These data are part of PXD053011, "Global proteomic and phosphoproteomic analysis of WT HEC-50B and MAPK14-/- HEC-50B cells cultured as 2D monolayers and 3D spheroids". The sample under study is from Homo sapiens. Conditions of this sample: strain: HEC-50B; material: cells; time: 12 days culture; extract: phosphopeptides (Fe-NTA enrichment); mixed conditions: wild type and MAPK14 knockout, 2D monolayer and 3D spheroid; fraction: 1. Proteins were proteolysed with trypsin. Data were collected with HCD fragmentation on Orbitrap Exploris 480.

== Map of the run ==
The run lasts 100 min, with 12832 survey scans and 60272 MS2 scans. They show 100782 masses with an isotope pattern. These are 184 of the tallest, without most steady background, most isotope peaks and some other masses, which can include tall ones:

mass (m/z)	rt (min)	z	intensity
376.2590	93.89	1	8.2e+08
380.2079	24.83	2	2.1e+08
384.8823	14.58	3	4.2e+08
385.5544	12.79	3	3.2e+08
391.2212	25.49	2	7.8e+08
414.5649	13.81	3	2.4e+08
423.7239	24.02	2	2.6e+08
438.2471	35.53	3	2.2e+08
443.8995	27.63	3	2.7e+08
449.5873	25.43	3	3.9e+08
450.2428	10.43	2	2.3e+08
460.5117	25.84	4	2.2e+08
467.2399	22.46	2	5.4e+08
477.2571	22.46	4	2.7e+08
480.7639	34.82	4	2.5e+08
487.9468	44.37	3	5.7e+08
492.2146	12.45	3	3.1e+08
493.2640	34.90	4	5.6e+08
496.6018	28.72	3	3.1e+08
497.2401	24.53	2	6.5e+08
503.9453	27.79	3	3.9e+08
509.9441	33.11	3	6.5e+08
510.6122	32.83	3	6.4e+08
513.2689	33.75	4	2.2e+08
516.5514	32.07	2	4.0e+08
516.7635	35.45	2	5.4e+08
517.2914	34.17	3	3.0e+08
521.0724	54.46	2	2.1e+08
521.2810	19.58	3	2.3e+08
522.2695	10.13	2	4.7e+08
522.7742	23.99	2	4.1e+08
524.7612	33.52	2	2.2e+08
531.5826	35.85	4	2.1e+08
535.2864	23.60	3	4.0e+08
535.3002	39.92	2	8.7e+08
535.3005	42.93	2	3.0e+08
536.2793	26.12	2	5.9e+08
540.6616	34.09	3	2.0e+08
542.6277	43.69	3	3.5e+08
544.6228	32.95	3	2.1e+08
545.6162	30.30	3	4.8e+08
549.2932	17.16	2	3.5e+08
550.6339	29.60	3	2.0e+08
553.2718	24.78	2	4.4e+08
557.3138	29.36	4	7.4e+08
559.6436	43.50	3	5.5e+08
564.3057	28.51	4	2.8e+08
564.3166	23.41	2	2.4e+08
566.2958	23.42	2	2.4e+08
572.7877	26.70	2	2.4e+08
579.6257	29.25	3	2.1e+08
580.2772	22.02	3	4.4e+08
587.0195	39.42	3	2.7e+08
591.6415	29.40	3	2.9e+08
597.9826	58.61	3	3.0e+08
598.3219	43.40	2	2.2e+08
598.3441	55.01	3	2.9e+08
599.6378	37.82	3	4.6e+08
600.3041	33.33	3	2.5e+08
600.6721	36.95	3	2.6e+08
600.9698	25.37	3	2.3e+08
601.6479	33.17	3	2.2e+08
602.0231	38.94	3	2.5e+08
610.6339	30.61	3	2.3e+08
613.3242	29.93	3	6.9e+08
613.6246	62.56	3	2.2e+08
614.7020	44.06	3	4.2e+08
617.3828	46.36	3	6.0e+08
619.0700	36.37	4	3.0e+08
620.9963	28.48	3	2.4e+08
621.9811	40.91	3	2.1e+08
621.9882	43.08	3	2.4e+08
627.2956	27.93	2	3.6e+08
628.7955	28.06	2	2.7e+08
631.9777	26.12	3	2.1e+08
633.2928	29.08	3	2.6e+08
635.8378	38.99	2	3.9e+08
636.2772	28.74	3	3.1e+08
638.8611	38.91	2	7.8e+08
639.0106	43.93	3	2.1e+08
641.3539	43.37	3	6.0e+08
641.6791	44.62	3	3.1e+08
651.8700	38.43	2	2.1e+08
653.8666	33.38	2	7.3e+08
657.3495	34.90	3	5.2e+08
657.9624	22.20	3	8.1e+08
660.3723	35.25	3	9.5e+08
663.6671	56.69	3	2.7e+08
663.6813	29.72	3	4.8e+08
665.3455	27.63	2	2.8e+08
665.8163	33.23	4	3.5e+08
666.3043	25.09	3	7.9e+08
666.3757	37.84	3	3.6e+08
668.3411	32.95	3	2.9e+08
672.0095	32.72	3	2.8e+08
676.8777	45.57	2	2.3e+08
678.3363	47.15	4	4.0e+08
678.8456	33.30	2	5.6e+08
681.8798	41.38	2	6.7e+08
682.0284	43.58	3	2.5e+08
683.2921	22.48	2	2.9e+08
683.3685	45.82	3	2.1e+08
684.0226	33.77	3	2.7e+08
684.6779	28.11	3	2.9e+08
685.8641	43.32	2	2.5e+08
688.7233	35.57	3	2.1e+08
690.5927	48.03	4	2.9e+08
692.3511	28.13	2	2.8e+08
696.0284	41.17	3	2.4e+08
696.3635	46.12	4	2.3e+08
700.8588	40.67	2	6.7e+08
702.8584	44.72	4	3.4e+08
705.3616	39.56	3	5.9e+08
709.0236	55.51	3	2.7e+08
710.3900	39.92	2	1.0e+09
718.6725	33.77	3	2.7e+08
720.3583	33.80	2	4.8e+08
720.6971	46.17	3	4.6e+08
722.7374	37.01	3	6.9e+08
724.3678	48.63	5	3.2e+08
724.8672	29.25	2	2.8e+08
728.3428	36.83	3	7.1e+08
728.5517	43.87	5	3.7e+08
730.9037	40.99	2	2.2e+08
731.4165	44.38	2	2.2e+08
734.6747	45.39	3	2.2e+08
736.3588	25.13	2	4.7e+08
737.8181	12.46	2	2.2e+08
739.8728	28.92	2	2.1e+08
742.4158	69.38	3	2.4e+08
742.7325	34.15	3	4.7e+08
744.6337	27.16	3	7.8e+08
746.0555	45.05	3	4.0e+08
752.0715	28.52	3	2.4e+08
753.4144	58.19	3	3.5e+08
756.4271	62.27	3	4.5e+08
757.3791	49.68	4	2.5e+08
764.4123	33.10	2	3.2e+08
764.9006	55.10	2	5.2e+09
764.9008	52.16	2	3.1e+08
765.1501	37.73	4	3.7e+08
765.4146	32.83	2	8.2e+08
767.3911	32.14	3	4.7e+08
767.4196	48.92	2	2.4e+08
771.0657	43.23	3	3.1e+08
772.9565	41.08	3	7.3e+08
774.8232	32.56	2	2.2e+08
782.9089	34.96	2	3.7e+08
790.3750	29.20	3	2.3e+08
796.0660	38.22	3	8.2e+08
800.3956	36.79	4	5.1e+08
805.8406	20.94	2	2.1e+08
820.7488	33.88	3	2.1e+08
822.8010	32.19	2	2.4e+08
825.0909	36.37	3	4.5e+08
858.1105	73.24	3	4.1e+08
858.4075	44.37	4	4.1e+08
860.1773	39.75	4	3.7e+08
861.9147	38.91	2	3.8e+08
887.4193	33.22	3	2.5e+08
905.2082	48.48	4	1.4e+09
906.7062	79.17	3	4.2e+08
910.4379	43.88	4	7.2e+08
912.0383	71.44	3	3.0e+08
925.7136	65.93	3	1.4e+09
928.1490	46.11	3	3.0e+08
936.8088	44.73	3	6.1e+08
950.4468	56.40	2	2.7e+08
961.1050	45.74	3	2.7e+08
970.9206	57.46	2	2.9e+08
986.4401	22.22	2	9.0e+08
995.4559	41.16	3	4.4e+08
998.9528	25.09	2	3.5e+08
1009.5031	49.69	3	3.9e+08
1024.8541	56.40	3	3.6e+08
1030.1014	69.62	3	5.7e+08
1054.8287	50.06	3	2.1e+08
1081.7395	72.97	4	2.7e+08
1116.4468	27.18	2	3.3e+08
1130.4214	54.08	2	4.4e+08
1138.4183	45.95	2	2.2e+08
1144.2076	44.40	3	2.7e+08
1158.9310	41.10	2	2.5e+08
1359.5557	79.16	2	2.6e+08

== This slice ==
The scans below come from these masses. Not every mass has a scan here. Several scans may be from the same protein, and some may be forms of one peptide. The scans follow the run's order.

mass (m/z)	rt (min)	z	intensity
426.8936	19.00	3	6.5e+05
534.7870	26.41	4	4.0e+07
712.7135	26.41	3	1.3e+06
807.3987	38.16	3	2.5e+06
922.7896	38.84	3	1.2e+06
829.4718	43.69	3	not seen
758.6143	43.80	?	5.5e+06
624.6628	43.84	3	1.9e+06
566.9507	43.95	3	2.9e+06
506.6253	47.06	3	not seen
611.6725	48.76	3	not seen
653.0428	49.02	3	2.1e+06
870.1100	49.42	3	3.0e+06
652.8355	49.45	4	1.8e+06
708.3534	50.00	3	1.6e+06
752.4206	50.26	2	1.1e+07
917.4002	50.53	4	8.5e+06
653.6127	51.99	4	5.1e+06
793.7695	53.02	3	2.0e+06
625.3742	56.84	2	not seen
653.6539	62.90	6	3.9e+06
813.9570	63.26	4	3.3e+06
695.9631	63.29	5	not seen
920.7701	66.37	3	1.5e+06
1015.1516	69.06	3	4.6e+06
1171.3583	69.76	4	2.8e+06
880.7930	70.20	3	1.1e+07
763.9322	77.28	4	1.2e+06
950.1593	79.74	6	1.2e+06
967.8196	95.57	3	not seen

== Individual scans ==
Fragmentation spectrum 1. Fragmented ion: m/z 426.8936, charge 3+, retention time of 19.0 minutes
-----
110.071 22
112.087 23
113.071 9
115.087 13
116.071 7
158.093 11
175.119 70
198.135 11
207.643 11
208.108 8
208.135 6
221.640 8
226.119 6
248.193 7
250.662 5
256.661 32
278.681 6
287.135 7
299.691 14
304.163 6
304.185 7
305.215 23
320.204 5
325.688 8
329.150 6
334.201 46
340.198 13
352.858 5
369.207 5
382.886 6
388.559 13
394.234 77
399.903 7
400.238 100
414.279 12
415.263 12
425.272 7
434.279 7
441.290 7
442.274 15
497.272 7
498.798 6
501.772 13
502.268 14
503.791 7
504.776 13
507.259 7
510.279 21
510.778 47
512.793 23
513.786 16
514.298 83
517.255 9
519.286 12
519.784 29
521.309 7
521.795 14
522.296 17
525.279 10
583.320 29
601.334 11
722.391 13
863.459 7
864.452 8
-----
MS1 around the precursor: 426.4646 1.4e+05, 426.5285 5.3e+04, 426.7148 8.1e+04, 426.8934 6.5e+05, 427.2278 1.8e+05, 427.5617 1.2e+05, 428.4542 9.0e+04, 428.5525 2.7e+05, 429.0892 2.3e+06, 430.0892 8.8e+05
Peptide candidates:
#1 [+304.2071]-HRS[+79.9663]PLER	0.99
Source protein: Chromodomain-helicase-DNA-binding protein 2 (CHD2, O14647)
Identified fragments: 514.30 [y4+], 394.23 [precursor-H3PO4+++], 175.12 [y1+], 334.20 [b3-H3PO4++], 583.32 [y5-H3PO4+], 112.09 [Imm-R-NH3], 305.22 [whole tag], 110.07 [Imm-H], 442.27 [b1+], 299.69 [b2++], 414.28 [a1+], 158.09 [y1-NH3+], 221.64 [b1++], 287.14 [y2-NH3+], 503.79 [b6-H3PO4++], 497.27 [y4-NH3+], 304.16 [y2+]

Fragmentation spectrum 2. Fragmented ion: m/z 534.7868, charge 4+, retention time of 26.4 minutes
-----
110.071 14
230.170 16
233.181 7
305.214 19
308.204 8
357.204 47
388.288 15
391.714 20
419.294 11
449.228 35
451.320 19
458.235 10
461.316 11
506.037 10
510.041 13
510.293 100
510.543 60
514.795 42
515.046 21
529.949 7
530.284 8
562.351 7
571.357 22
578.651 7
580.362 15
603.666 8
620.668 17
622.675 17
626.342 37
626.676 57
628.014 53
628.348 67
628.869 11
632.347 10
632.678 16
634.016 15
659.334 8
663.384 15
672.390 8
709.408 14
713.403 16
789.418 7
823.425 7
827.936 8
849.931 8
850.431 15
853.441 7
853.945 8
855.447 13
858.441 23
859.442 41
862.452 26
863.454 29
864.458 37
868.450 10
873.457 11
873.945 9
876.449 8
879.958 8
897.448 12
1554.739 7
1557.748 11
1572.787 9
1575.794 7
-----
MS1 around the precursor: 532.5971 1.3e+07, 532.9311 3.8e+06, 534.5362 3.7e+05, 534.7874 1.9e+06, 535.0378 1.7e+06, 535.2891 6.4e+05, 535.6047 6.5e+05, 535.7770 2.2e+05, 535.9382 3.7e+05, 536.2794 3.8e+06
Peptide candidates:
#1 [+304.2071]-RHDS[+79.9663]DK[+304.2071]EEK[+304.2071]	0.99
Source protein: M-phase phosphoprotein 8 (MPHOSPH8, Q99549)
Identified fragments: 510.29 [precursor-H3PO4++++], 510.54 [precursor-H3PO4++++ isotope], 357.20 [b3++], 449.23 [b5-H3PO4++], 571.36 [y4++], 391.71 [b4-H3PO4++], 305.21 [whole tag], 451.32 [y1+], 713.40 [b3+], 663.38 [y6-H3PO4++], 580.36 [y2+], 709.41 [y3+], 110.07 [Imm-H], 897.45 [b5-H3PO4+], 461.32 [b1+], 628.87 [y5++], 530.28 [precursor-H2O++++], 562.35 [y2-H2O+], 789.42 [y8-H3PO4++]

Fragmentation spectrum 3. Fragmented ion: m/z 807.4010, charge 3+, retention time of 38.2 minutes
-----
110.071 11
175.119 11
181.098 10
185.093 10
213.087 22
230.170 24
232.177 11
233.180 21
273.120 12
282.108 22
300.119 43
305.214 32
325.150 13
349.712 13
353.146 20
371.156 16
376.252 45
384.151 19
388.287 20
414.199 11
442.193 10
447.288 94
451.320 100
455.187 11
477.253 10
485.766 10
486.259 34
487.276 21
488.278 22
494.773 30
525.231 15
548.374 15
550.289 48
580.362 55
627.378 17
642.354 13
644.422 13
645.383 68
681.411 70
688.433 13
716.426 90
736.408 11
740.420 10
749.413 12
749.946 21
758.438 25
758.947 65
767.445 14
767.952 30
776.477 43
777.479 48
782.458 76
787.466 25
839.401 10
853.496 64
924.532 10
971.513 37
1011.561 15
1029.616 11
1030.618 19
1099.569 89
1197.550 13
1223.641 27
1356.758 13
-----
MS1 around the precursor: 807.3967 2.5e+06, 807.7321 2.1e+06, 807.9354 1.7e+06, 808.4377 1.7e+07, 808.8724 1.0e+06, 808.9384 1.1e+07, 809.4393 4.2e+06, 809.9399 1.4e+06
Peptide candidates:
#1 [+304.2071]-AAPTAAS[+79.9663]DQPDSAATTEK[+304.2071]	0.99
Source protein: Partner of Y14 and mago (PYM1, Q9BRP8)
Identified fragments: 451.32 [y1+], 447.29 [b2+], 716.43 [b5+], 1099.57 [b9-H3PO4+], 782.46 [y4+], 681.41 [y3+], 645.38 [b4+], 853.50 [y5+], 580.36 [y2+], 376.25 [b1+], 300.12 [internal PDS], 971.51 [b8-H3PO4+], 305.21 [whole tag], 1223.64 [y9+], 787.47 [b6+], 282.11 [internal PDS-H2O], 213.09 [internal PD], 627.38 [b4-H2O+], 371.16 [internal PDSA], 1011.56 [y7+], 688.43 [a5+], 1197.55 [b9+], 442.19 [internal PDSAA], 924.53 [y6+], 185.09 [internal PD-CO]

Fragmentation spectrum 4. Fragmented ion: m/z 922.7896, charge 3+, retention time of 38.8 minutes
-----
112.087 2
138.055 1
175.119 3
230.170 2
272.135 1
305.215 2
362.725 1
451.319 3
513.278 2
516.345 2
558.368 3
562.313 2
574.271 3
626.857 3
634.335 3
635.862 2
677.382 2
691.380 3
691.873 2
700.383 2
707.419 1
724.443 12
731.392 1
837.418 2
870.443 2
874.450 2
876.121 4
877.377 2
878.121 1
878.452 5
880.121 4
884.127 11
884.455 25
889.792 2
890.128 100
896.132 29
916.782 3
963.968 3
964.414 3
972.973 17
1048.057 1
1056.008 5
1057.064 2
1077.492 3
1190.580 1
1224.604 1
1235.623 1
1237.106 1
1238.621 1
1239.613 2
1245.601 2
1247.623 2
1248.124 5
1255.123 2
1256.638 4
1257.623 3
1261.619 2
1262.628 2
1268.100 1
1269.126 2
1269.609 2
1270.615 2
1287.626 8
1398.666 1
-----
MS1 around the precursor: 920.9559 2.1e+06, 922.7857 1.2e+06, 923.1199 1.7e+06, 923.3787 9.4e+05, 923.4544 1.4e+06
Peptide candidates:
#1 [+304.2071]-PRPS[+79.9663]PSSTREPLLSSSENGNGGR	0.98
Source protein: Rho guanine nucleotide exchange factor 1 (ARHGEF1, Q92888)
Identified fragments: 890.13 [precursor-H3PO4+++], 972.97 [y19++], 724.44 [b4-H3PO4+], 1287.63 [y13+], 1056.01 [y21-H3PO4++], 1248.12 [b22-H3PO4++ isotope], 558.37 [b2+], 963.97 [y19-H2O++], 574.27 [y6+], 964.41 [y10+], 691.38 [b10-H3PO4++], 916.78 [precursor-H2O+++], 626.86 [b9-H3PO4++], 1077.49 [y11+], 175.12 [y1+], 305.22 [whole tag], 1247.62 [b22-H3PO4++], 112.09 [Imm-R-NH3], 877.38 [y9+], 1239.61 [b20++], 1270.62 [y13-NH3+], 1269.61 [y13-H2O+], 837.42 [y16++], 362.73 [b4-H3PO4++], 1048.06 [b17-H3PO4++], 1398.67 [y14-H2O+], 1268.10 [b21++], 272.14 [y3-NH3+], 1190.58 [y12+]

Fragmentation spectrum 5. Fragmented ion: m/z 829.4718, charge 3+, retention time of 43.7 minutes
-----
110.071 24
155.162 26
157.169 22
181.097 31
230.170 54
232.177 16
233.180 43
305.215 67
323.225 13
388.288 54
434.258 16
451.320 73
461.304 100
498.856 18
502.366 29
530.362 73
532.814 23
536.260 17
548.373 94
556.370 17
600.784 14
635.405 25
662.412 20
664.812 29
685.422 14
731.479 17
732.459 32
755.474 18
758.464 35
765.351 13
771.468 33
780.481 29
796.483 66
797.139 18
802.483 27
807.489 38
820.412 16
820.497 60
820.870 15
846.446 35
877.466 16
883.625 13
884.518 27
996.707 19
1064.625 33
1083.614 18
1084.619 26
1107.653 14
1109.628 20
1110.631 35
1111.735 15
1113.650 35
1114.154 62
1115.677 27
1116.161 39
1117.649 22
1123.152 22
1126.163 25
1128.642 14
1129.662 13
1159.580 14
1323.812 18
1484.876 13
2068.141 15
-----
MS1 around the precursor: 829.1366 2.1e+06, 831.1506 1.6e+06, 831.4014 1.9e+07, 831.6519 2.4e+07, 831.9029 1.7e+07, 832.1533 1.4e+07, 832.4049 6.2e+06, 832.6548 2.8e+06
Peptide candidates:
#1 [+304.2071]-EEK[+304.2071]S[+79.9663]PDDLK[+304.2071]K[+304.2071] picked at isotope +1	0.99
Source protein: M-phase phosphoprotein 8 (MPHOSPH8, Q99549)
Identified fragments: 451.32 [y1+], 305.22 [whole tag], 796.48 [precursor-H3PO4+++], 1064.63 [b4-H3PO4+], 532.81 [b4-H3PO4++], 662.41 [y6++], 996.71 [y3+], 498.86 [y3++], 1323.81 [y6+], 556.37 [y4++], 434.26 [b1+], 1111.74 [y4+], 883.63 [y2+]

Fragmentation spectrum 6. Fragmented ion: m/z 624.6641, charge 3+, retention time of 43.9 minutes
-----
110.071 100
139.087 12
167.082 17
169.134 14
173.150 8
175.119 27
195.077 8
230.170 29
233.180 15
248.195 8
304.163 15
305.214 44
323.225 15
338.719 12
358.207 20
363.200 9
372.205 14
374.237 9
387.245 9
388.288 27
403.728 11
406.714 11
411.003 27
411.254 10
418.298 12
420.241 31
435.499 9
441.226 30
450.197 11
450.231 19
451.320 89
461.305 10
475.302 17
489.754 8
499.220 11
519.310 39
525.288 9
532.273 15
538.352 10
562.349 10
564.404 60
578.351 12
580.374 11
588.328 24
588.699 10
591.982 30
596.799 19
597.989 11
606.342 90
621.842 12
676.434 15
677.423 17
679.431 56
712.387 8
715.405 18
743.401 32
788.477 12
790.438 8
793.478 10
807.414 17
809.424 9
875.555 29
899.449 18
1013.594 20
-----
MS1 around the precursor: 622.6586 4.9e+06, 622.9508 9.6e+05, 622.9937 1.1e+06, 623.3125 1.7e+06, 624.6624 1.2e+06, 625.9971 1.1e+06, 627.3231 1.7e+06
Peptide candidates:
#1 [+304.2071]-DVSHS[+79.9663]SPVDLK[+304.2071]	0.85
#2 [+304.2071]-DVSHSS[+79.9663]PVDLK[+304.2071]	0.15
Positional isomers that this scan does not fully resolve.
Source protein: Ligand-dependent corepressor (LCOR, Q96JN0)
Identified fragments (top candidate): 110.07 [Imm-H], 606.34 [b3+], 451.32 [y1+], 564.40 [y2+], 679.43 [y3+], 305.21 [whole tag], 519.31 [b2+], 743.40 [b4+], 420.24 [b1+], 875.56 [y5+], 588.33 [b3-H2O+], 450.23 [b6-H3PO4++], 715.41 [a4+], 899.45 [b6-H3PO4+], 372.21 [b4++], 578.35 [a3+], 406.71 [b5-H3PO4++], 499.22 [b6++], 363.20 [b4-H2O++]

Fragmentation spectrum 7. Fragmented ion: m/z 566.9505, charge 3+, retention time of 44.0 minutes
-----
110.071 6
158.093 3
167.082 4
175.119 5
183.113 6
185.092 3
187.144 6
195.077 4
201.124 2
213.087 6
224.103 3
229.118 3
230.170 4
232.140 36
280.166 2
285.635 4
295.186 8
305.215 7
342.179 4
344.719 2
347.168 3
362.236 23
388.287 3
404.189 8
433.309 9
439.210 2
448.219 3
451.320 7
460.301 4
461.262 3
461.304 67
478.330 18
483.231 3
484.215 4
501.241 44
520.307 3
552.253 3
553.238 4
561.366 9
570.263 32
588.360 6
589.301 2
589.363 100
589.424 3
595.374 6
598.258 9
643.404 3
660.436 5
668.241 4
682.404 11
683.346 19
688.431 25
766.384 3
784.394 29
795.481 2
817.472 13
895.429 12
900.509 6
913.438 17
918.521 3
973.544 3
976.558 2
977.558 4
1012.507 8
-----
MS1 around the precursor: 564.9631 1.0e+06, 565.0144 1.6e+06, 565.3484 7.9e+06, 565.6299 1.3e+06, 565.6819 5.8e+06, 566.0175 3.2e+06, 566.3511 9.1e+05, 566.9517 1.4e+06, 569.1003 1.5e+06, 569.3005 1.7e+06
Peptide candidates:
#1 [+304.2071]-GVQVETIS[+79.9663]PGDGR	0.99
Source protein: Peptidyl-prolyl cis-trans isomerase FKBP1A (FKBP1A, P62942)
Identified fragments: 589.36 [b3+], 461.30 [b2+], 501.24 [y5+], 232.14 [y2+], 570.26 [y6-H3PO4+], 784.39 [y8-H3PO4+], 688.43 [b4+], 362.24 [b1+], 683.35 [y7-H3PO4+], 913.44 [y9-H3PO4+], 817.47 [b5+], 561.37 [a3+], 433.31 [a2+], 404.19 [y4+], 1012.51 [y10-H3PO4+], 305.22 [whole tag], 900.51 [b6-H2O+], 660.44 [a4+], 175.12 [y1+], 668.24 [y6+], 342.18 [y7-H3PO4++], 285.64 [y6-H3PO4++], 484.22 [y5-NH3+], 918.52 [b6+], 229.12 [internal VE], 158.09 [y1-NH3+], 347.17 [y3+], 483.23 [y5-H2O+], 201.12 [internal VE-CO]

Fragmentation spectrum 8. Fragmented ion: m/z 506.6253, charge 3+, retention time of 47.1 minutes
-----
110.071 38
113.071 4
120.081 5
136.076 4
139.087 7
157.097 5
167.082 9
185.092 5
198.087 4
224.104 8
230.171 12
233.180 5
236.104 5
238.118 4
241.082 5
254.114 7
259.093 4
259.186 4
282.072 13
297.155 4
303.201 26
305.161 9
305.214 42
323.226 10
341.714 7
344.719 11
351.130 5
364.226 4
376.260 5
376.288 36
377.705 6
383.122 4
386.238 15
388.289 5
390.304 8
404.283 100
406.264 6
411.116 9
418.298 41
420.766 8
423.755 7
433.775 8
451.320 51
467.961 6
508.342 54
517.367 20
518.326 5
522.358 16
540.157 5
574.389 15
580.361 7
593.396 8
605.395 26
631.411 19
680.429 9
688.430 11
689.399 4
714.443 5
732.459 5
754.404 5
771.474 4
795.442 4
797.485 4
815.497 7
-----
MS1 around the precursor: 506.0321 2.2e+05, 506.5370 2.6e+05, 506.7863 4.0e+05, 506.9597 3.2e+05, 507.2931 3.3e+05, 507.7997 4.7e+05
Peptide candidates:
#1 [+304.2071]-LVGGTT[+79.9663]PGK[+304.2071]	0.98
Source protein: Succinate--CoA ligase [ADP/GDP-forming] subunit alpha, mitochondrial (SUCLG1, P53597)
Identified fragments: 508.34 [y2+], 451.32 [y1+], 305.21 [whole tag], 418.30 [b1+], 303.20 [y3++], 605.40 [y3+], 517.37 [b2+], 631.41 [b4+], 574.39 [b3+], 688.43 [y4-H3PO4+], 344.72 [y4-H3PO4++], 390.30 [a1+], 815.50 [b6-H3PO4+], 423.76 [y6-H3PO4++], 732.46 [b5+], 714.44 [b5-H2O+]

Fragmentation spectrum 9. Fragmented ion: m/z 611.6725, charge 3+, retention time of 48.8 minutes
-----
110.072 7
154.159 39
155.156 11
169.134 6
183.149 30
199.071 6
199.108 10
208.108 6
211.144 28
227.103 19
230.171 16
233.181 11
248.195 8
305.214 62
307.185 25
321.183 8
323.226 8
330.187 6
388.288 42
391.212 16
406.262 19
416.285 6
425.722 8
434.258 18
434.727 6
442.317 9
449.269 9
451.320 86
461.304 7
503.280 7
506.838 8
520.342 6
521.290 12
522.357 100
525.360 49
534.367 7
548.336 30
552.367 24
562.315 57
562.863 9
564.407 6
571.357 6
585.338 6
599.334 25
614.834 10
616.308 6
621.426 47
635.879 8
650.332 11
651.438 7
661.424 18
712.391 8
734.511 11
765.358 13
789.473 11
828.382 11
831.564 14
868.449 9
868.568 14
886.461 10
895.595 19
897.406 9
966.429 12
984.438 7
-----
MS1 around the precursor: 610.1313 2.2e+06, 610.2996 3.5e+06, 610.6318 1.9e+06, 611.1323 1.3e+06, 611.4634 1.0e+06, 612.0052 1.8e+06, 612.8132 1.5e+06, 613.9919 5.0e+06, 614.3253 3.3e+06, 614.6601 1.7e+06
Peptide candidates:
#1 [+304.2071]-GSVLQES[+79.9663]PVTK[+304.2071]	0.99
Source protein: Bridge-like lipid transfer protein family member 1 (BLTP1, Q2LD37)
Identified fragments: 451.32 [y1+], 305.21 [whole tag], 548.34 [b3+], 552.37 [y2+], 661.42 [b4+], 789.47 [b5+], 449.27 [b2+], 651.44 [y3+], 520.34 [a3+]

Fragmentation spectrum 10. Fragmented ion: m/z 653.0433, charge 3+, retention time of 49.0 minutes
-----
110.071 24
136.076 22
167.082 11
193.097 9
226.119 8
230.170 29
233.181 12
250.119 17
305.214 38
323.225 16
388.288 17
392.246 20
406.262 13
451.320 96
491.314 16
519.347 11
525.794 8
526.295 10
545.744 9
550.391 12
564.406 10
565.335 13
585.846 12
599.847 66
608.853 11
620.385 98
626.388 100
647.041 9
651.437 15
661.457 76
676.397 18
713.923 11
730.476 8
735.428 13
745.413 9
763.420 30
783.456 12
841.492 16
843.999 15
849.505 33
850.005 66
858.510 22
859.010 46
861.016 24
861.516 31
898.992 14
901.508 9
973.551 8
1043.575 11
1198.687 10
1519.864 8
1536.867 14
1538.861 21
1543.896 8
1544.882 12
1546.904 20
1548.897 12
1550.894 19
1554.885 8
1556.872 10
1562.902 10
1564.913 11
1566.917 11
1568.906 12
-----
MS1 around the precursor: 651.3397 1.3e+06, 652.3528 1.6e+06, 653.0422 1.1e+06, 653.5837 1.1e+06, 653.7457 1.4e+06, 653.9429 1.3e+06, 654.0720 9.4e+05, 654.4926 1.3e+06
Peptide candidates:
#1 [+304.2071]-SVGQSPLRS[+79.9663]PLK[+304.2071]	0.99
Source protein: Bridge-like lipid transfer protein family member 1 (BLTP1, Q2LD37)
Identified fragments: 620.39 [precursor-H3PO4+++], 451.32 [y1+], 661.46 [y3+], 599.85 [b9-H3PO4++], 305.21 [whole tag], 763.42 [b5+], 392.25 [b1+], 676.40 [b4+], 491.31 [b2+], 565.34 [b8++], 735.43 [a5+], 564.41 [y2+], 1198.69 [b9-H3PO4+], 647.04 [precursor-H2O+++], 745.41 [b5-H2O+], 730.48 [y4-H3PO4+], 973.55 [b7+]

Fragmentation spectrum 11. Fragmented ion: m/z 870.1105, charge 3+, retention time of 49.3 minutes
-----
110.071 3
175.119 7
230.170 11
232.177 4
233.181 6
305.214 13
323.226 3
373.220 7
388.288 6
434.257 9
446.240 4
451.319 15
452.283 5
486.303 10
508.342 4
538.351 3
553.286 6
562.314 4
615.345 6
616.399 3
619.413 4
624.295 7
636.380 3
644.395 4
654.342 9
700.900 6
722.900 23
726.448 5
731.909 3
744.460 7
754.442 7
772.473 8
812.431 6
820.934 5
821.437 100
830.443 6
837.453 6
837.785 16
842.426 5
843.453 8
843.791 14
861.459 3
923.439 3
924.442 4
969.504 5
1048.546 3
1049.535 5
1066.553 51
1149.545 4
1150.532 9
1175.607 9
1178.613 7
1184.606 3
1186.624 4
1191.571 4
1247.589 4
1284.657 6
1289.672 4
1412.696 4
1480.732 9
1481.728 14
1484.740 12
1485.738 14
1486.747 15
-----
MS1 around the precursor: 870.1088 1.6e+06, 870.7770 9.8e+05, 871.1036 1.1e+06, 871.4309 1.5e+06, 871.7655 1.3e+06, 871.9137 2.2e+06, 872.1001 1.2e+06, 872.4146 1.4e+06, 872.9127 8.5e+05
Peptide candidates:
#1 [+304.2071]-FSDSTSK[+304.2071]T[+79.9663]PPQEELPTR	0.85
#2 [+304.2071]-FSDSTS[+79.9663]K[+304.2071]TPPQEELPTR	0.10
Positional isomers that this scan does not fully resolve.
Source protein: DNA endonuclease RBBP8 (RBBP8, Q99708)
Identified fragments (top candidate): 1066.55 [y9+], 722.90 [b8-H3PO4++], 837.79 [precursor-H3PO4+++ isotope], 305.21 [whole tag], 486.30 [y4+], 654.34 [b3+], 175.12 [y1+], 373.22 [y3+], 624.30 [y10++], 615.35 [y5+], 837.45 [precursor-H3PO4+++], 969.50 [y8+], 842.43 [b5+], 452.28 [b1+], 1049.54 [y9-NH3+], 1048.55 [y9-H2O+]

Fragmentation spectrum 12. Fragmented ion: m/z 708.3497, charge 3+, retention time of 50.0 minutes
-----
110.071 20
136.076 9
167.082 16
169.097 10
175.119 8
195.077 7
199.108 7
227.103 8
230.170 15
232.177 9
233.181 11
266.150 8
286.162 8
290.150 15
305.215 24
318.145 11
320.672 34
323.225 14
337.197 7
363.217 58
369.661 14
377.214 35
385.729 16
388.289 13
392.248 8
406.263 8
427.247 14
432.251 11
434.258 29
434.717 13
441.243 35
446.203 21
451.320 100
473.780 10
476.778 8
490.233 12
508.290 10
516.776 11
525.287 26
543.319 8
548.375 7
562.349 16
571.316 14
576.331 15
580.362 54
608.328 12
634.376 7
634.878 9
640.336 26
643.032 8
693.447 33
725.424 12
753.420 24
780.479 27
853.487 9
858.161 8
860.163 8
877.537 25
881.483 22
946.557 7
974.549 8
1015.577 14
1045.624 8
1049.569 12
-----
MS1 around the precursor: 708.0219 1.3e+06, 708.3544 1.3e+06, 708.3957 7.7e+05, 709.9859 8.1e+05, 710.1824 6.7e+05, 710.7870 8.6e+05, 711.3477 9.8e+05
Peptide candidates:
#1 [+304.2071]-EHS[+79.9663]LQVS[+79.9663]PSLEK[+304.2071] picked at isotope +1	0.90
Source protein: Kinesin-like protein KIF20A (KIF20A, O95235)
Identified fragments: 451.32 [y1+], 580.36 [y2+], 441.24 [b5-H3PO4++], 377.21 [b4-H3PO4++], 320.67 [b3-H3PO4++], 693.45 [y3+], 434.26 [b1+], 780.48 [y4+], 640.34 [b3-H3PO4+], 877.54 [y5+], 753.42 [b4-H3PO4+], 305.22 [whole tag], 881.48 [b5-H3PO4+], 110.07 [Imm-H], 562.35 [y2-H2O+], 369.66 [b3++], 571.32 [b2+], 490.23 [b5++], 473.78 [y6-H3PO4++], 406.26 [a1+], 543.32 [a2+], 1045.62 [y7-H3PO4+], 286.16 [b2++], 946.56 [y6-H3PO4+]

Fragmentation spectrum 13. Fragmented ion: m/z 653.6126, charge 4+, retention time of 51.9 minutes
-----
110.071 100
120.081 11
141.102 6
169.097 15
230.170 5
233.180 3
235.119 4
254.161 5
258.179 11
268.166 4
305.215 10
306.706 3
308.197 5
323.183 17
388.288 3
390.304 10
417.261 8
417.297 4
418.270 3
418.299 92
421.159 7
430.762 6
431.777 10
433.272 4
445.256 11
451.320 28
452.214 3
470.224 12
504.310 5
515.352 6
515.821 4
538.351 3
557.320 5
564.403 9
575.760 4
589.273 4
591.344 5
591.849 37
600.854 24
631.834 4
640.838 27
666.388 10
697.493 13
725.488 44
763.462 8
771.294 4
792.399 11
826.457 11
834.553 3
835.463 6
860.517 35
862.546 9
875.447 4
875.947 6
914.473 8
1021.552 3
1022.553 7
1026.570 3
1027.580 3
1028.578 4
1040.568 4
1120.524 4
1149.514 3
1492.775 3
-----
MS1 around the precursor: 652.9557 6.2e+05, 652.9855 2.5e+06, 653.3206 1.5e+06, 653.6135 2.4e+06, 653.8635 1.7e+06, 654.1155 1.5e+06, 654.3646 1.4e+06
Peptide candidates:
#1 [+304.2071]-LPPLHPAVSDPRS[+79.9663]PPSQK[+304.2071]	0.99
Source protein: Chromodomain-helicase-DNA-binding protein 2 (CHD2, O14647)
Identified fragments: 110.07 [Imm-H], 418.30 [b1+], 725.49 [b4+], 591.85 [y8-H3PO4++], 860.52 [y5+], 451.32 [y1+], 640.84 [y8++], 169.10 [internal PA], 697.49 [a4+], 470.22 [internal PAVSD], 445.26 [internal PPLH], 826.46 [y13-H3PO4++], 666.39 [b10++], 390.30 [a1+], 431.78 [b5++], 305.22 [whole tag], 862.55 [b5+], 763.46 [y4+], 421.16 [internal PRS[+79.9663]], 515.35 [b2+], 430.76 [y5++], 875.95 [y13++ isotope], 141.10 [internal PA-CO], 308.20 [internal PPL], 254.16 [internal PR], 515.82 [b7++], 235.12 [internal HP], 875.45 [y13++], 268.17 [internal PAV], 631.83 [y8-H2O++], 834.55 [a5+]

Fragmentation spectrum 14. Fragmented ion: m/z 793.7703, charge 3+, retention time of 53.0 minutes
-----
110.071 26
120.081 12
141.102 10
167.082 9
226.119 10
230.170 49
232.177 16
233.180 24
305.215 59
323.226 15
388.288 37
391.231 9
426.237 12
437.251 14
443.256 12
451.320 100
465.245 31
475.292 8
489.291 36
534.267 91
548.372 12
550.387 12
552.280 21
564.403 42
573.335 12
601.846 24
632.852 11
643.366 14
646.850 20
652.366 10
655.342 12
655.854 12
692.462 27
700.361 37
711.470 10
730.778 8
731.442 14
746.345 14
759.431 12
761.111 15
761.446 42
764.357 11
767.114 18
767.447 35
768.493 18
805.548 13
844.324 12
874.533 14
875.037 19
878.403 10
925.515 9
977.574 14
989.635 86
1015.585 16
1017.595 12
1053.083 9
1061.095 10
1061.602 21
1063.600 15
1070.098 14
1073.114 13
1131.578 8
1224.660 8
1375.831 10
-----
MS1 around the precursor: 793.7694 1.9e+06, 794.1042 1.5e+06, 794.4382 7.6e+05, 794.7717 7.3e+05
Peptide candidates:
#1 [+304.2071]-C[+57.0215]S[+79.9663]PDNK[+304.2071]PSLQIK[+304.2071]	0.99
Source protein: DNA endonuclease RBBP8 (RBBP8, Q99708)
Identified fragments: 451.32 [y1+], 534.27 [b2-H3PO4+], 989.64 [y6+], 305.22 [whole tag], 564.40 [y2+], 465.25 [b1+], 692.46 [y3+], 646.85 [b6-H3PO4++], 875.04 [y10++ isotope], 768.49 [y8++], 761.11 [precursor-H3PO4+++], 874.53 [y10++], 746.35 [b4-H3PO4+], 731.44 [internal NK[+304.2071]PS], 437.25 [a1+], 805.55 [y4+], 759.43 [internal PDNK[+304.2071]], 426.24 [internal PSLQ], 844.32 [b4+], 711.47 [y7++]

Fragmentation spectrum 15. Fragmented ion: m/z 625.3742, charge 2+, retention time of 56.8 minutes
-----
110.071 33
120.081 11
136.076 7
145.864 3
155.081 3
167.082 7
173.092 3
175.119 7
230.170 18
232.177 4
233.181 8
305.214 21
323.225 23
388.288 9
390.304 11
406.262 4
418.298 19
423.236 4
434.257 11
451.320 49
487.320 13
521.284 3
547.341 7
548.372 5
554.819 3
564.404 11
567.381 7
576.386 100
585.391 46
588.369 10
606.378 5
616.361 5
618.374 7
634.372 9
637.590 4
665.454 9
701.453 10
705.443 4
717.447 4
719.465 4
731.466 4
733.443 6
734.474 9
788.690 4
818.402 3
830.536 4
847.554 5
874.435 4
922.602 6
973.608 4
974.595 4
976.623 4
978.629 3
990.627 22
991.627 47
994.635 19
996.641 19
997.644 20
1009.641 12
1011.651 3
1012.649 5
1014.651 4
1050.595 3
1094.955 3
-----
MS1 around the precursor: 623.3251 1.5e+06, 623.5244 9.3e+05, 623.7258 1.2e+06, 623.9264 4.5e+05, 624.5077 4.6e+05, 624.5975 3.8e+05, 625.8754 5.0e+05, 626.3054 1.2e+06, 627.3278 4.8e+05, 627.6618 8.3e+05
Peptide candidates: no confident match

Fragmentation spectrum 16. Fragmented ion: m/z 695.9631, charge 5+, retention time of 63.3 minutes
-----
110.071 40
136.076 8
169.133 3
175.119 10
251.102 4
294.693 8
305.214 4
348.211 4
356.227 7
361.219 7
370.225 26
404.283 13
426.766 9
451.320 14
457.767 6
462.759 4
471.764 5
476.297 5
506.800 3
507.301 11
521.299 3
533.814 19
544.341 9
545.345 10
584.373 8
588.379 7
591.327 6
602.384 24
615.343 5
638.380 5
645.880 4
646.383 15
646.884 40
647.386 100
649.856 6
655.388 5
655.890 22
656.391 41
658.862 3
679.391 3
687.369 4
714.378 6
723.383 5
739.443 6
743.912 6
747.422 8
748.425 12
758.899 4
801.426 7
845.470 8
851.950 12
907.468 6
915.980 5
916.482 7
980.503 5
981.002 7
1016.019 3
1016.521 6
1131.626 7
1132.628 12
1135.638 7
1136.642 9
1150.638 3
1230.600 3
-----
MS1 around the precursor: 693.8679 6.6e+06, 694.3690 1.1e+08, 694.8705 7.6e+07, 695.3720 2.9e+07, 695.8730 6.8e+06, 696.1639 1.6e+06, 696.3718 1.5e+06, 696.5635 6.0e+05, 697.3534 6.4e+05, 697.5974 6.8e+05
Peptide candidates:
#1 [+304.2071]-VPTHIVDYSEAEQTDEELREEIHK[+304.2071]	0.99
Source protein: Mitochondrial Rho GTPase 2 (RHOT2, Q8IXI1)
Identified fragments: 110.07 [Imm-H], 370.23 [b4++], 602.38 [b3+], 533.81 [b7++], 451.32 [y1+], 404.28 [b1+], 851.95 [y11++], 426.77 [b5++], 584.37 [b3-H2O+], 294.69 [y2++], 136.08 [Imm-Y], 801.43 [y10++], 916.48 [y12++ isotope], 588.38 [y2+], 361.22 [b4-H2O++], 981.00 [y13++ isotope], 739.44 [b4+], 743.91 [y9++], 649.86 [b9-H2O++], 1016.52 [y14++ isotope], 714.38 [b10-H2O++], 907.47 [y12-NH3++], 723.38 [b10++], 915.98 [y12++], 980.50 [y13++], 471.76 [y5-NH3++], 615.34 [b8++], 476.30 [b6++], 305.21 [whole tag], 251.10 [internal YS], 758.90 [b11++], 1016.02 [y14++], 658.86 [b9++], 679.39 [y8++]

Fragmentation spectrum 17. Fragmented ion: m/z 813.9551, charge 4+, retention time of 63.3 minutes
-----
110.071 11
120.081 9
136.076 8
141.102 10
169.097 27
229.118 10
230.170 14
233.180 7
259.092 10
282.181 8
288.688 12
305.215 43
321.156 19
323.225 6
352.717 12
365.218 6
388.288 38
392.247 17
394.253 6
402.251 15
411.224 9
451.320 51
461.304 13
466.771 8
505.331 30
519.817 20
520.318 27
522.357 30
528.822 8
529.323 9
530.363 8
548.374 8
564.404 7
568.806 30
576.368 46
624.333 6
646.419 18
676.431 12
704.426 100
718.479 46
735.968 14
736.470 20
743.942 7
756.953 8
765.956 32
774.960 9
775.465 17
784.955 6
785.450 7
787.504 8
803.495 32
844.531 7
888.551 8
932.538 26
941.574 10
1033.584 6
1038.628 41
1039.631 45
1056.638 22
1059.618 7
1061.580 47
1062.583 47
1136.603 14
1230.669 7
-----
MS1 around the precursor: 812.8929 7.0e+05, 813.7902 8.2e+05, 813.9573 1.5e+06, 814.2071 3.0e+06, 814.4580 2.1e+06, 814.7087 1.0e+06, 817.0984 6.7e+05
Peptide candidates:
#1 [+304.2071]-SLAQVEEPAIENVK[+304.2071]PPGS[+79.9663]PVAK[+304.2071]	0.99
Source protein: DNA helicase MCM9 (MCM9, Q9NXL9)
Identified fragments: 704.43 [b4+], 451.32 [y1+], 1062.58 [b7+ isotope], 1061.58 [b7+], 576.37 [b3+], 718.48 [y4+], 1039.63 [y8-H3PO4+ isotope], 305.22 [whole tag], 1038.63 [y8-H3PO4+], 803.50 [b5+], 568.81 [y8++], 505.33 [b2+], 522.36 [y2+], 169.10 [internal PA], 932.54 [b6+], 736.47 [y9-H3PO4++ isotope], 519.82 [y8-H3PO4++], 646.42 [internal NVK[+304.2071]], 392.25 [b1+], 775.47 [internal ENVK[+304.2071]], 735.97 [y9-H3PO4++], 1136.60 [y8+], 676.43 [a4+], 141.10 [internal PA-CO], 229.12 [internal VE], 259.09 [internal EE], 941.57 [y7-H3PO4+], 411.22 [internal EPAI], 282.18 [internal PAI], 530.36 [internal K[+304.2071]P], 548.37 [a3+], 787.50 [y5-H3PO4+], 785.45 [y9++ isotope], 784.96 [y9++], 394.25 [y5-H3PO4++], 1033.58 [a7+], 624.33 [internal PAIENV]

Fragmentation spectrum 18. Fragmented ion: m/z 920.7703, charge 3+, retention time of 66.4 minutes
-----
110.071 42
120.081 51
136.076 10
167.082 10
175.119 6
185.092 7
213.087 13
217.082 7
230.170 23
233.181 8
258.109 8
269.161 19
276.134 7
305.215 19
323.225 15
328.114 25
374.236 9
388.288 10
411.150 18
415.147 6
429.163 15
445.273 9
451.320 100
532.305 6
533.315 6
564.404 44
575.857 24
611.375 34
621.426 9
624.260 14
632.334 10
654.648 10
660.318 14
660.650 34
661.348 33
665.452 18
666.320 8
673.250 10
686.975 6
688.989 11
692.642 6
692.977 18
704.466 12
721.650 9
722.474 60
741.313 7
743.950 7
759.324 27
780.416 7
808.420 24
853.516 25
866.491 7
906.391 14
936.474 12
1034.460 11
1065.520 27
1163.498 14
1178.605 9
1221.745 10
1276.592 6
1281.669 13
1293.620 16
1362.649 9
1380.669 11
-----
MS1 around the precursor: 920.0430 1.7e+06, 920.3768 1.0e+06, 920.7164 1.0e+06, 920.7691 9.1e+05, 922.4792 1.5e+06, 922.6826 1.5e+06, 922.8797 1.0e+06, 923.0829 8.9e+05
Peptide candidates:
#1 [+304.2071]-S[+79.9663]ASEFQELDSPDDTMGTIK[+304.2071] picked at isotope +1	0.90
#2 [+304.2071]-SAS[+79.9663]EFQELDSPDDTMGTIK[+304.2071] picked at isotope +1	0.10
Positional isomers that this scan does not fully resolve.
Source protein: Mitogen-activated protein kinase kinase kinase kinase 2 (MAP4K2, Q12851)
Identified fragments (top candidate): 451.32 [y1+], 722.47 [y4+], 120.08 [Imm-F], 564.40 [y2+], 661.35 [b4-H3PO4+], 1065.52 [y16++], 759.32 [b4+], 328.11 [internal PDD], 853.52 [y5+], 808.42 [b5-H3PO4+], 305.22 [whole tag], 665.45 [y3+], 1293.62 [b9-H3PO4+], 429.16 [internal PDDT], 1163.50 [b7+], 906.39 [b5+], 213.09 [internal PD], 1281.67 [y9+], 704.47 [y4-H2O+], 936.47 [b6-H3PO4+], 1034.46 [b6+], 1380.67 [b10-H3PO4+], 632.33 [y9-H2O++], 167.08 [internal SP-H2O], 1178.61 [b8-H3PO4+], 445.27 [b2-H3PO4+], 258.11 [internal QE], 217.08 [internal SE], 185.09 [internal SP], 741.31 [b4-H2O+], 276.13 [internal FQ], 532.31 [b3-H3PO4+], 1276.59 [b8+], 415.15 [internal DSPD]

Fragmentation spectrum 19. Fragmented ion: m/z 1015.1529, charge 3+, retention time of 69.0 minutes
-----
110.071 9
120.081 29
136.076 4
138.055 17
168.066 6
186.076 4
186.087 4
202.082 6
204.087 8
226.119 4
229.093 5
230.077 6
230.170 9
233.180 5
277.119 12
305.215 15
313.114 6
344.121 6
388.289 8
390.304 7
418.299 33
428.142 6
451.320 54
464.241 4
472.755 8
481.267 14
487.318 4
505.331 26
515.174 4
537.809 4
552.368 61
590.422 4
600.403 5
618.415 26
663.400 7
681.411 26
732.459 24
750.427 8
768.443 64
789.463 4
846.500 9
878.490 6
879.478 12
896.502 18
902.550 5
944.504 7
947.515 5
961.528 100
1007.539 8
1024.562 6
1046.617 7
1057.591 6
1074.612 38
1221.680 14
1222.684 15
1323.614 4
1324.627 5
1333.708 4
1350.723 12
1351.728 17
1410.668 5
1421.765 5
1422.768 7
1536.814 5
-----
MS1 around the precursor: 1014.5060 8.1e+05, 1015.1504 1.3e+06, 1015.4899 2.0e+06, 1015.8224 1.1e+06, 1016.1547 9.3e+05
Peptide candidates:
#1 [+304.2071]-LSLNNDIFEANSDS[+79.9663]DQQSETK[+304.2071]	0.55
#2 [+304.2071]-LSLNNDIFEANS[+79.9663]DSDQQSETK[+304.2071]	0.40
Positional isomers that this scan does not fully resolve.
Source protein: M-phase phosphoprotein 8 (MPHOSPH8, Q99549)
Identified fragments (top candidate): 961.53 [b6+], 768.44 [y4+], 552.37 [y2+], 451.32 [y1+], 1074.61 [b7+], 418.30 [b1+], 120.08 [Imm-F], 505.33 [b2+], 618.42 [b3+], 681.41 [y3+], 732.46 [b4+], 896.50 [y5+], 1351.73 [b9+ isotope], 305.22 [whole tag], 1222.68 [b8+ isotope], 1221.68 [b8+], 277.12 [internal FE], 1350.72 [b9+], 879.48 [y5-NH3+], 846.50 [b5+], 750.43 [y4-H2O+], 1007.54 [y6-NH3+], 1422.77 [b10+ isotope], 663.40 [y3-H2O+], 944.50 [b6-NH3+], 390.30 [a1+], 1046.62 [a7+], 1057.59 [b7-NH3+], 1024.56 [y6+], 878.49 [y5-H2O+], 344.12 [internal NND], 202.08 [internal NS], 230.08 [internal ND], 600.40 [b3-H2O+], 1421.77 [b10+], 229.09 [internal NN], 1410.67 [y10-H3PO4+], 590.42 [a3+], 487.32 [b2-H2O+], 1333.71 [b9-NH3+], 186.09 [internal AN]

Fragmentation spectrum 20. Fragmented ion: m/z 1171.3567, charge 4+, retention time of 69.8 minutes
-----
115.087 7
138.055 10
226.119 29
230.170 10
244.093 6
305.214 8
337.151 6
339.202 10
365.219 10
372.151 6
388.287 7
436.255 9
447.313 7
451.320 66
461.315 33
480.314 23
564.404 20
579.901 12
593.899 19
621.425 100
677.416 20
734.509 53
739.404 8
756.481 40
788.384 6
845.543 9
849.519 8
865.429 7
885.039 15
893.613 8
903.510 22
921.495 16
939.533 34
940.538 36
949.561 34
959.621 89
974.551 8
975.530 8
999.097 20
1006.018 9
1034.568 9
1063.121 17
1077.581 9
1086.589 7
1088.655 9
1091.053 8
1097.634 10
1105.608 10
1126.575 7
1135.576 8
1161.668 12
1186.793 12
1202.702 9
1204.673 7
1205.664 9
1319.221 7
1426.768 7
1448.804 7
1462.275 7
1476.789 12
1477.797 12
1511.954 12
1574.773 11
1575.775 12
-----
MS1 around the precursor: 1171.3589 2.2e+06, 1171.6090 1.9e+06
Peptide candidates:
#1 [+304.2071]-RK[+304.2071]PPVPLDWAEVQS[+79.9663]QGEETNASDQQNEPQLGLK[+304.2071] picked at isotope +1	0.85
#2 [+304.2071]-RK[+304.2071]PPVPLDWAEVQS[+79.9663]QGEETNASDQ[+0.9840]QNEPQLGLK[+304.2071]	0.05
#3 [+304.2071]-RK[+304.2071]PPVPLDWAEVQS[+79.9663]QGEETNASDQQ[+0.9840]NEPQLGLK[+304.2071]	0.05
The extra dalton could be deamidation or an isotope peak.
Source protein: SUMO-activating enzyme subunit 2 (UBA2, Q9UBT2)
Identified fragments (top candidate): 621.43 [y3+], 959.62 [y6+], 451.32 [y1+], 734.51 [y4+], 756.48 [b8++], 949.56 [b11++], 461.32 [b1+], 226.12 [internal PQ], 480.31 [y6++], 564.40 [y2+], 999.10 [b12++], 593.90 [b5++], 1063.12 [b13++], 885.04 [b10++], 1161.67 [b15-H3PO4++], 1511.95 [b8+], 1186.79 [b5+], 339.20 [internal PQL], 1097.63 [b14-H3PO4++], 845.54 [y5-NH3+], 1088.66 [y7+], 1202.70 [y8+], 893.61 [b2+], 849.52 [b9++], 305.21 [whole tag], 1319.22 [b18-H3PO4++], 447.31 [b2++], 1462.28 [b21-H3PO4++], 1426.77 [b20-H3PO4++], 372.15 [internal DQQ], 244.09 [internal DQ]

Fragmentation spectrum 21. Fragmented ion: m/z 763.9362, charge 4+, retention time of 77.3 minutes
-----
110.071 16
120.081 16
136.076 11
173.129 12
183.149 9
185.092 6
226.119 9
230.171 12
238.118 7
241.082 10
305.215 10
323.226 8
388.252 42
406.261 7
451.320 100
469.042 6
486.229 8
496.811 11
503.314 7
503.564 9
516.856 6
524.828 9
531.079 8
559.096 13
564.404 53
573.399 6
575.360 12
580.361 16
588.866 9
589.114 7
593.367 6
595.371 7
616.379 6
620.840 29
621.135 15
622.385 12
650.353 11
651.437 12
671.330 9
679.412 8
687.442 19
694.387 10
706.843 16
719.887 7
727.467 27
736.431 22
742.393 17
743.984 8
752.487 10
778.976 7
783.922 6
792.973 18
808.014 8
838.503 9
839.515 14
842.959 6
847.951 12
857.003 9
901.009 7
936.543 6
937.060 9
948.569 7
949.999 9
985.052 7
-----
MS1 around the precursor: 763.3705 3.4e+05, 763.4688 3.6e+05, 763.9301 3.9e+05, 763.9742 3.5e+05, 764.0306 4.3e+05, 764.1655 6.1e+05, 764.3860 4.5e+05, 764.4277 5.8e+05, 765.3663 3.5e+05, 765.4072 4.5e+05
Peptide candidates:
#1 [+304.2071]-K[+304.2071]LS[+79.9663]LLNGGLQEEELSTSLK[+304.2071] picked at isotope +1	0.99
Source protein: Kinesin-like protein KIF20A (KIF20A, O95235)
Identified fragments: 451.32 [y1+], 564.40 [y2+], 736.43 [b8++], 687.44 [b8-H3PO4++], 792.97 [b9++], 839.52 [y5+], 622.39 [b5++], 847.95 [y13++], 651.44 [y3+], 305.22 [whole tag], 752.49 [y4+], 937.06 [b12-H3PO4++], 857.00 [b10++], 743.98 [b9-H3PO4++], 808.01 [b10-H3PO4++], 679.41 [b6++], 516.86 [b4-H3PO4++], 573.40 [b5-H3PO4++]

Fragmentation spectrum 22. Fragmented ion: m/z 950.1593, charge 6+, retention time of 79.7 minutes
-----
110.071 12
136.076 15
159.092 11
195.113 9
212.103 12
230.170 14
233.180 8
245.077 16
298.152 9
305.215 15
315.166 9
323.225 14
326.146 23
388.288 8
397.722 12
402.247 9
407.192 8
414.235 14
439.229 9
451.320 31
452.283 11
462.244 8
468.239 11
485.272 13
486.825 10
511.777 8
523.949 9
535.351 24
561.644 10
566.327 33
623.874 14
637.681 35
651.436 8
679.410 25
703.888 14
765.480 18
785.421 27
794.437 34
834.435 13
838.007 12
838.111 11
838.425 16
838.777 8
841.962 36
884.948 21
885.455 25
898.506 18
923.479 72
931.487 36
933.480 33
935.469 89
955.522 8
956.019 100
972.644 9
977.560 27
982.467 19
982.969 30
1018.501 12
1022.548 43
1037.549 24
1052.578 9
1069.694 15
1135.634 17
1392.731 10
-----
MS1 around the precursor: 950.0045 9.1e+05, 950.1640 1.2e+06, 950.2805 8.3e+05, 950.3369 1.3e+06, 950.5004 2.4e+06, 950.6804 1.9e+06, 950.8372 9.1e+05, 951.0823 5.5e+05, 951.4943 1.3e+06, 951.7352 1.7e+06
Peptide candidates:
#1 [+304.2071]-FNIDEVLQEWEAEHGK[+304.2071]EETN[+0.9840]GPSNQK[+304.2071]PVK[+304.2071]S[+79.9663]PDNSIK[+304.2071]	0.65
#2 [+304.2071]-FNIDEVLQEWEAEHGK[+304.2071]EETNGPSN[+0.9840]QK[+304.2071]PVK[+304.2071]S[+79.9663]PDNSIK[+304.2071]	0.10
#3 [+304.2071]-FNIDEVLQEWEAEHGK[+304.2071]EETNGPSNQK[+304.2071]PVK[+304.2071]S[+79.9663]PDNSIK[+304.2071] picked at isotope +1	0.10
The extra dalton could be deamidation or an isotope peak.
Source protein: REST corepressor 1 (RCOR1, Q9UKL0)
Identified fragments (top candidate): 923.48 [b5+], 1022.55 [b6+], 794.44 [b4+], 566.33 [b2+], 451.32 [y1+], 977.56 [y6+], 679.41 [b3+], 765.48 [y4+], 1135.63 [b7+], 305.22 [whole tag], 110.07 [Imm-H], 838.01 [y10-H3PO4++], 159.09 [Imm-W], 452.28 [b1+], 1392.73 [b9+], 315.17 [internal NSI], 651.44 [y3+]

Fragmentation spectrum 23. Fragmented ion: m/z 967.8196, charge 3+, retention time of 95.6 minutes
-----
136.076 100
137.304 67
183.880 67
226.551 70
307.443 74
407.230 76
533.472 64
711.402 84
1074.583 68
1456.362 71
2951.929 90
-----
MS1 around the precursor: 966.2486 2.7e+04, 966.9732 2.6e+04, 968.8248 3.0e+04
Peptide candidates: none found

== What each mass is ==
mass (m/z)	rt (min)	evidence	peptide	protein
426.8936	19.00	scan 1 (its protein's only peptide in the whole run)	[+304.2071]-HRS[+79.9663]PLER	CHD2 (rests on one peptide)
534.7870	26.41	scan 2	[+304.2071]-RHDS[+79.9663]DK[+304.2071]EEK[+304.2071]	MPHOSPH8
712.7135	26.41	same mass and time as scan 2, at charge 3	[+304.2071]-RHDS[+79.9663]DK[+304.2071]EEK[+304.2071]	MPHOSPH8
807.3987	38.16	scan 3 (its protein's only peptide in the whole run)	[+304.2071]-AAPTAAS[+79.9663]DQPDSAATTEK[+304.2071]	PYM1 (rests on one peptide)
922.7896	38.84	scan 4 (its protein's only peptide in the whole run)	[+304.2071]-PRPS[+79.9663]PSSTREPLLSSSENGNGGR	ARHGEF1 (rests on one peptide)
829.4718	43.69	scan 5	[+304.2071]-EEK[+304.2071]S[+79.9663]PDDLK[+304.2071]K[+304.2071] picked at isotope +1	MPHOSPH8
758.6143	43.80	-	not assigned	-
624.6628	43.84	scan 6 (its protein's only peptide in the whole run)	[+304.2071]-DVSHS[+79.9663]SPVDLK[+304.2071] (site uncertain)	LCOR (rests on one peptide)
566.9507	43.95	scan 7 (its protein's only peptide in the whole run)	[+304.2071]-GVQVETIS[+79.9663]PGDGR	FKBP1A (rests on one peptide)
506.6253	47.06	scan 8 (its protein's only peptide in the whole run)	[+304.2071]-LVGGTT[+79.9663]PGK[+304.2071]	SUCLG1 (rests on one peptide)
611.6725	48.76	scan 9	[+304.2071]-GSVLQES[+79.9663]PVTK[+304.2071]	BLTP1
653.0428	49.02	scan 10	[+304.2071]-SVGQSPLRS[+79.9663]PLK[+304.2071]	BLTP1
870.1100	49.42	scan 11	[+304.2071]-FSDSTSK[+304.2071]T[+79.9663]PPQEELPTR (site uncertain)	RBBP8
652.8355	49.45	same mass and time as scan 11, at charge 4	[+304.2071]-FSDSTSK[+304.2071]T[+79.9663]PPQEELPTR (site uncertain)	RBBP8
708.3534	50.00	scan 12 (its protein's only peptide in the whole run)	[+304.2071]-EHS[+79.9663]LQVS[+79.9663]PSLEK[+304.2071] picked at isotope +1	KIF20A (rests on one peptide)
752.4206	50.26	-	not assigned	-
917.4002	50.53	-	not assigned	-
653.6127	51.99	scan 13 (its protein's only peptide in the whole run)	[+304.2071]-LPPLHPAVSDPRS[+79.9663]PPSQK[+304.2071]	CHD2 (rests on one peptide)
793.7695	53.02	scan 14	[+304.2071]-C[+57.0215]S[+79.9663]PDNK[+304.2071]PSLQIK[+304.2071]	RBBP8
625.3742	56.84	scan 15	not assigned	-
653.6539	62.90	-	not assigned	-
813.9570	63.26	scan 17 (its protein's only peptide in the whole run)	[+304.2071]-SLAQVEEPAIENVK[+304.2071]PPGS[+79.9663]PVAK[+304.2071]	MCM9 (rests on one peptide)
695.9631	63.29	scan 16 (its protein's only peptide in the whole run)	[+304.2071]-VPTHIVDYSEAEQTDEELREEIHK[+304.2071]	RHOT2 (rests on one peptide)
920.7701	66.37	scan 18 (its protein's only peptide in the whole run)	[+304.2071]-S[+79.9663]ASEFQELDSPDDTMGTIK[+304.2071] picked at isotope +1 (site uncertain)	MAP4K2 (rests on one peptide)
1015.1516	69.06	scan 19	[+304.2071]-LSLNNDIFEANSDS[+79.9663]DQQSETK[+304.2071] (site uncertain)	MPHOSPH8
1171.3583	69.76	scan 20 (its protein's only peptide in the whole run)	[+304.2071]-RK[+304.2071]PPVPLDWAEVQS[+79.9663]QGEETNASDQQNEPQLGLK[+304.2071] picked at isotope +1	UBA2 (rests on one peptide)
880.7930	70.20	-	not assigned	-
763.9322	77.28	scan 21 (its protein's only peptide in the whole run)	[+304.2071]-K[+304.2071]LS[+79.9663]LLNGGLQEEELSTSLK[+304.2071] picked at isotope +1	KIF20A (rests on one peptide)
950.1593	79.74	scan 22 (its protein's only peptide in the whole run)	[+304.2071]-FNIDEVLQEWEAEHGK[+304.2071]EETN[+0.9840]GPSNQK[+304.2071]PVK[+304.2071]S[+79.9663]PDNSIK[+304.2071] (uncertain)	RCOR1 (rests on one peptide)
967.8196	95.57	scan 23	not assigned	-

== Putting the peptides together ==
- Scans 1 and 13: 2 peptides of Chromodomain-helicase-DNA-binding protein 2 (CHD2, O14647). These scans cover residues 1777-1794 and 1805-1811 of its 1828 residues.
- Scans 2, 5 and 19: 3 peptides of M-phase phosphoprotein 8 (MPHOSPH8, Q99549). These scans cover residues 125-145, 161-170 and 422-430 of its 860 residues.
- Scans 9 and 10: 2 peptides of Bridge-like lipid transfer protein family member 1 (BLTP1, Q2LD37). These scans cover residues 1297-1308 and 2362-2372 of its 5005 residues.
- Scans 11 and 14: 2 peptides of DNA endonuclease RBBP8 (RBBP8, Q99708). These scans cover residues 308-324 and 567-578 of its 897 residues.
- Scans 12 and 21: 2 peptides of Kinesin-like protein KIF20A (KIF20A, O95235). These scans cover residues 224-242 and 526-537 of its 890 residues.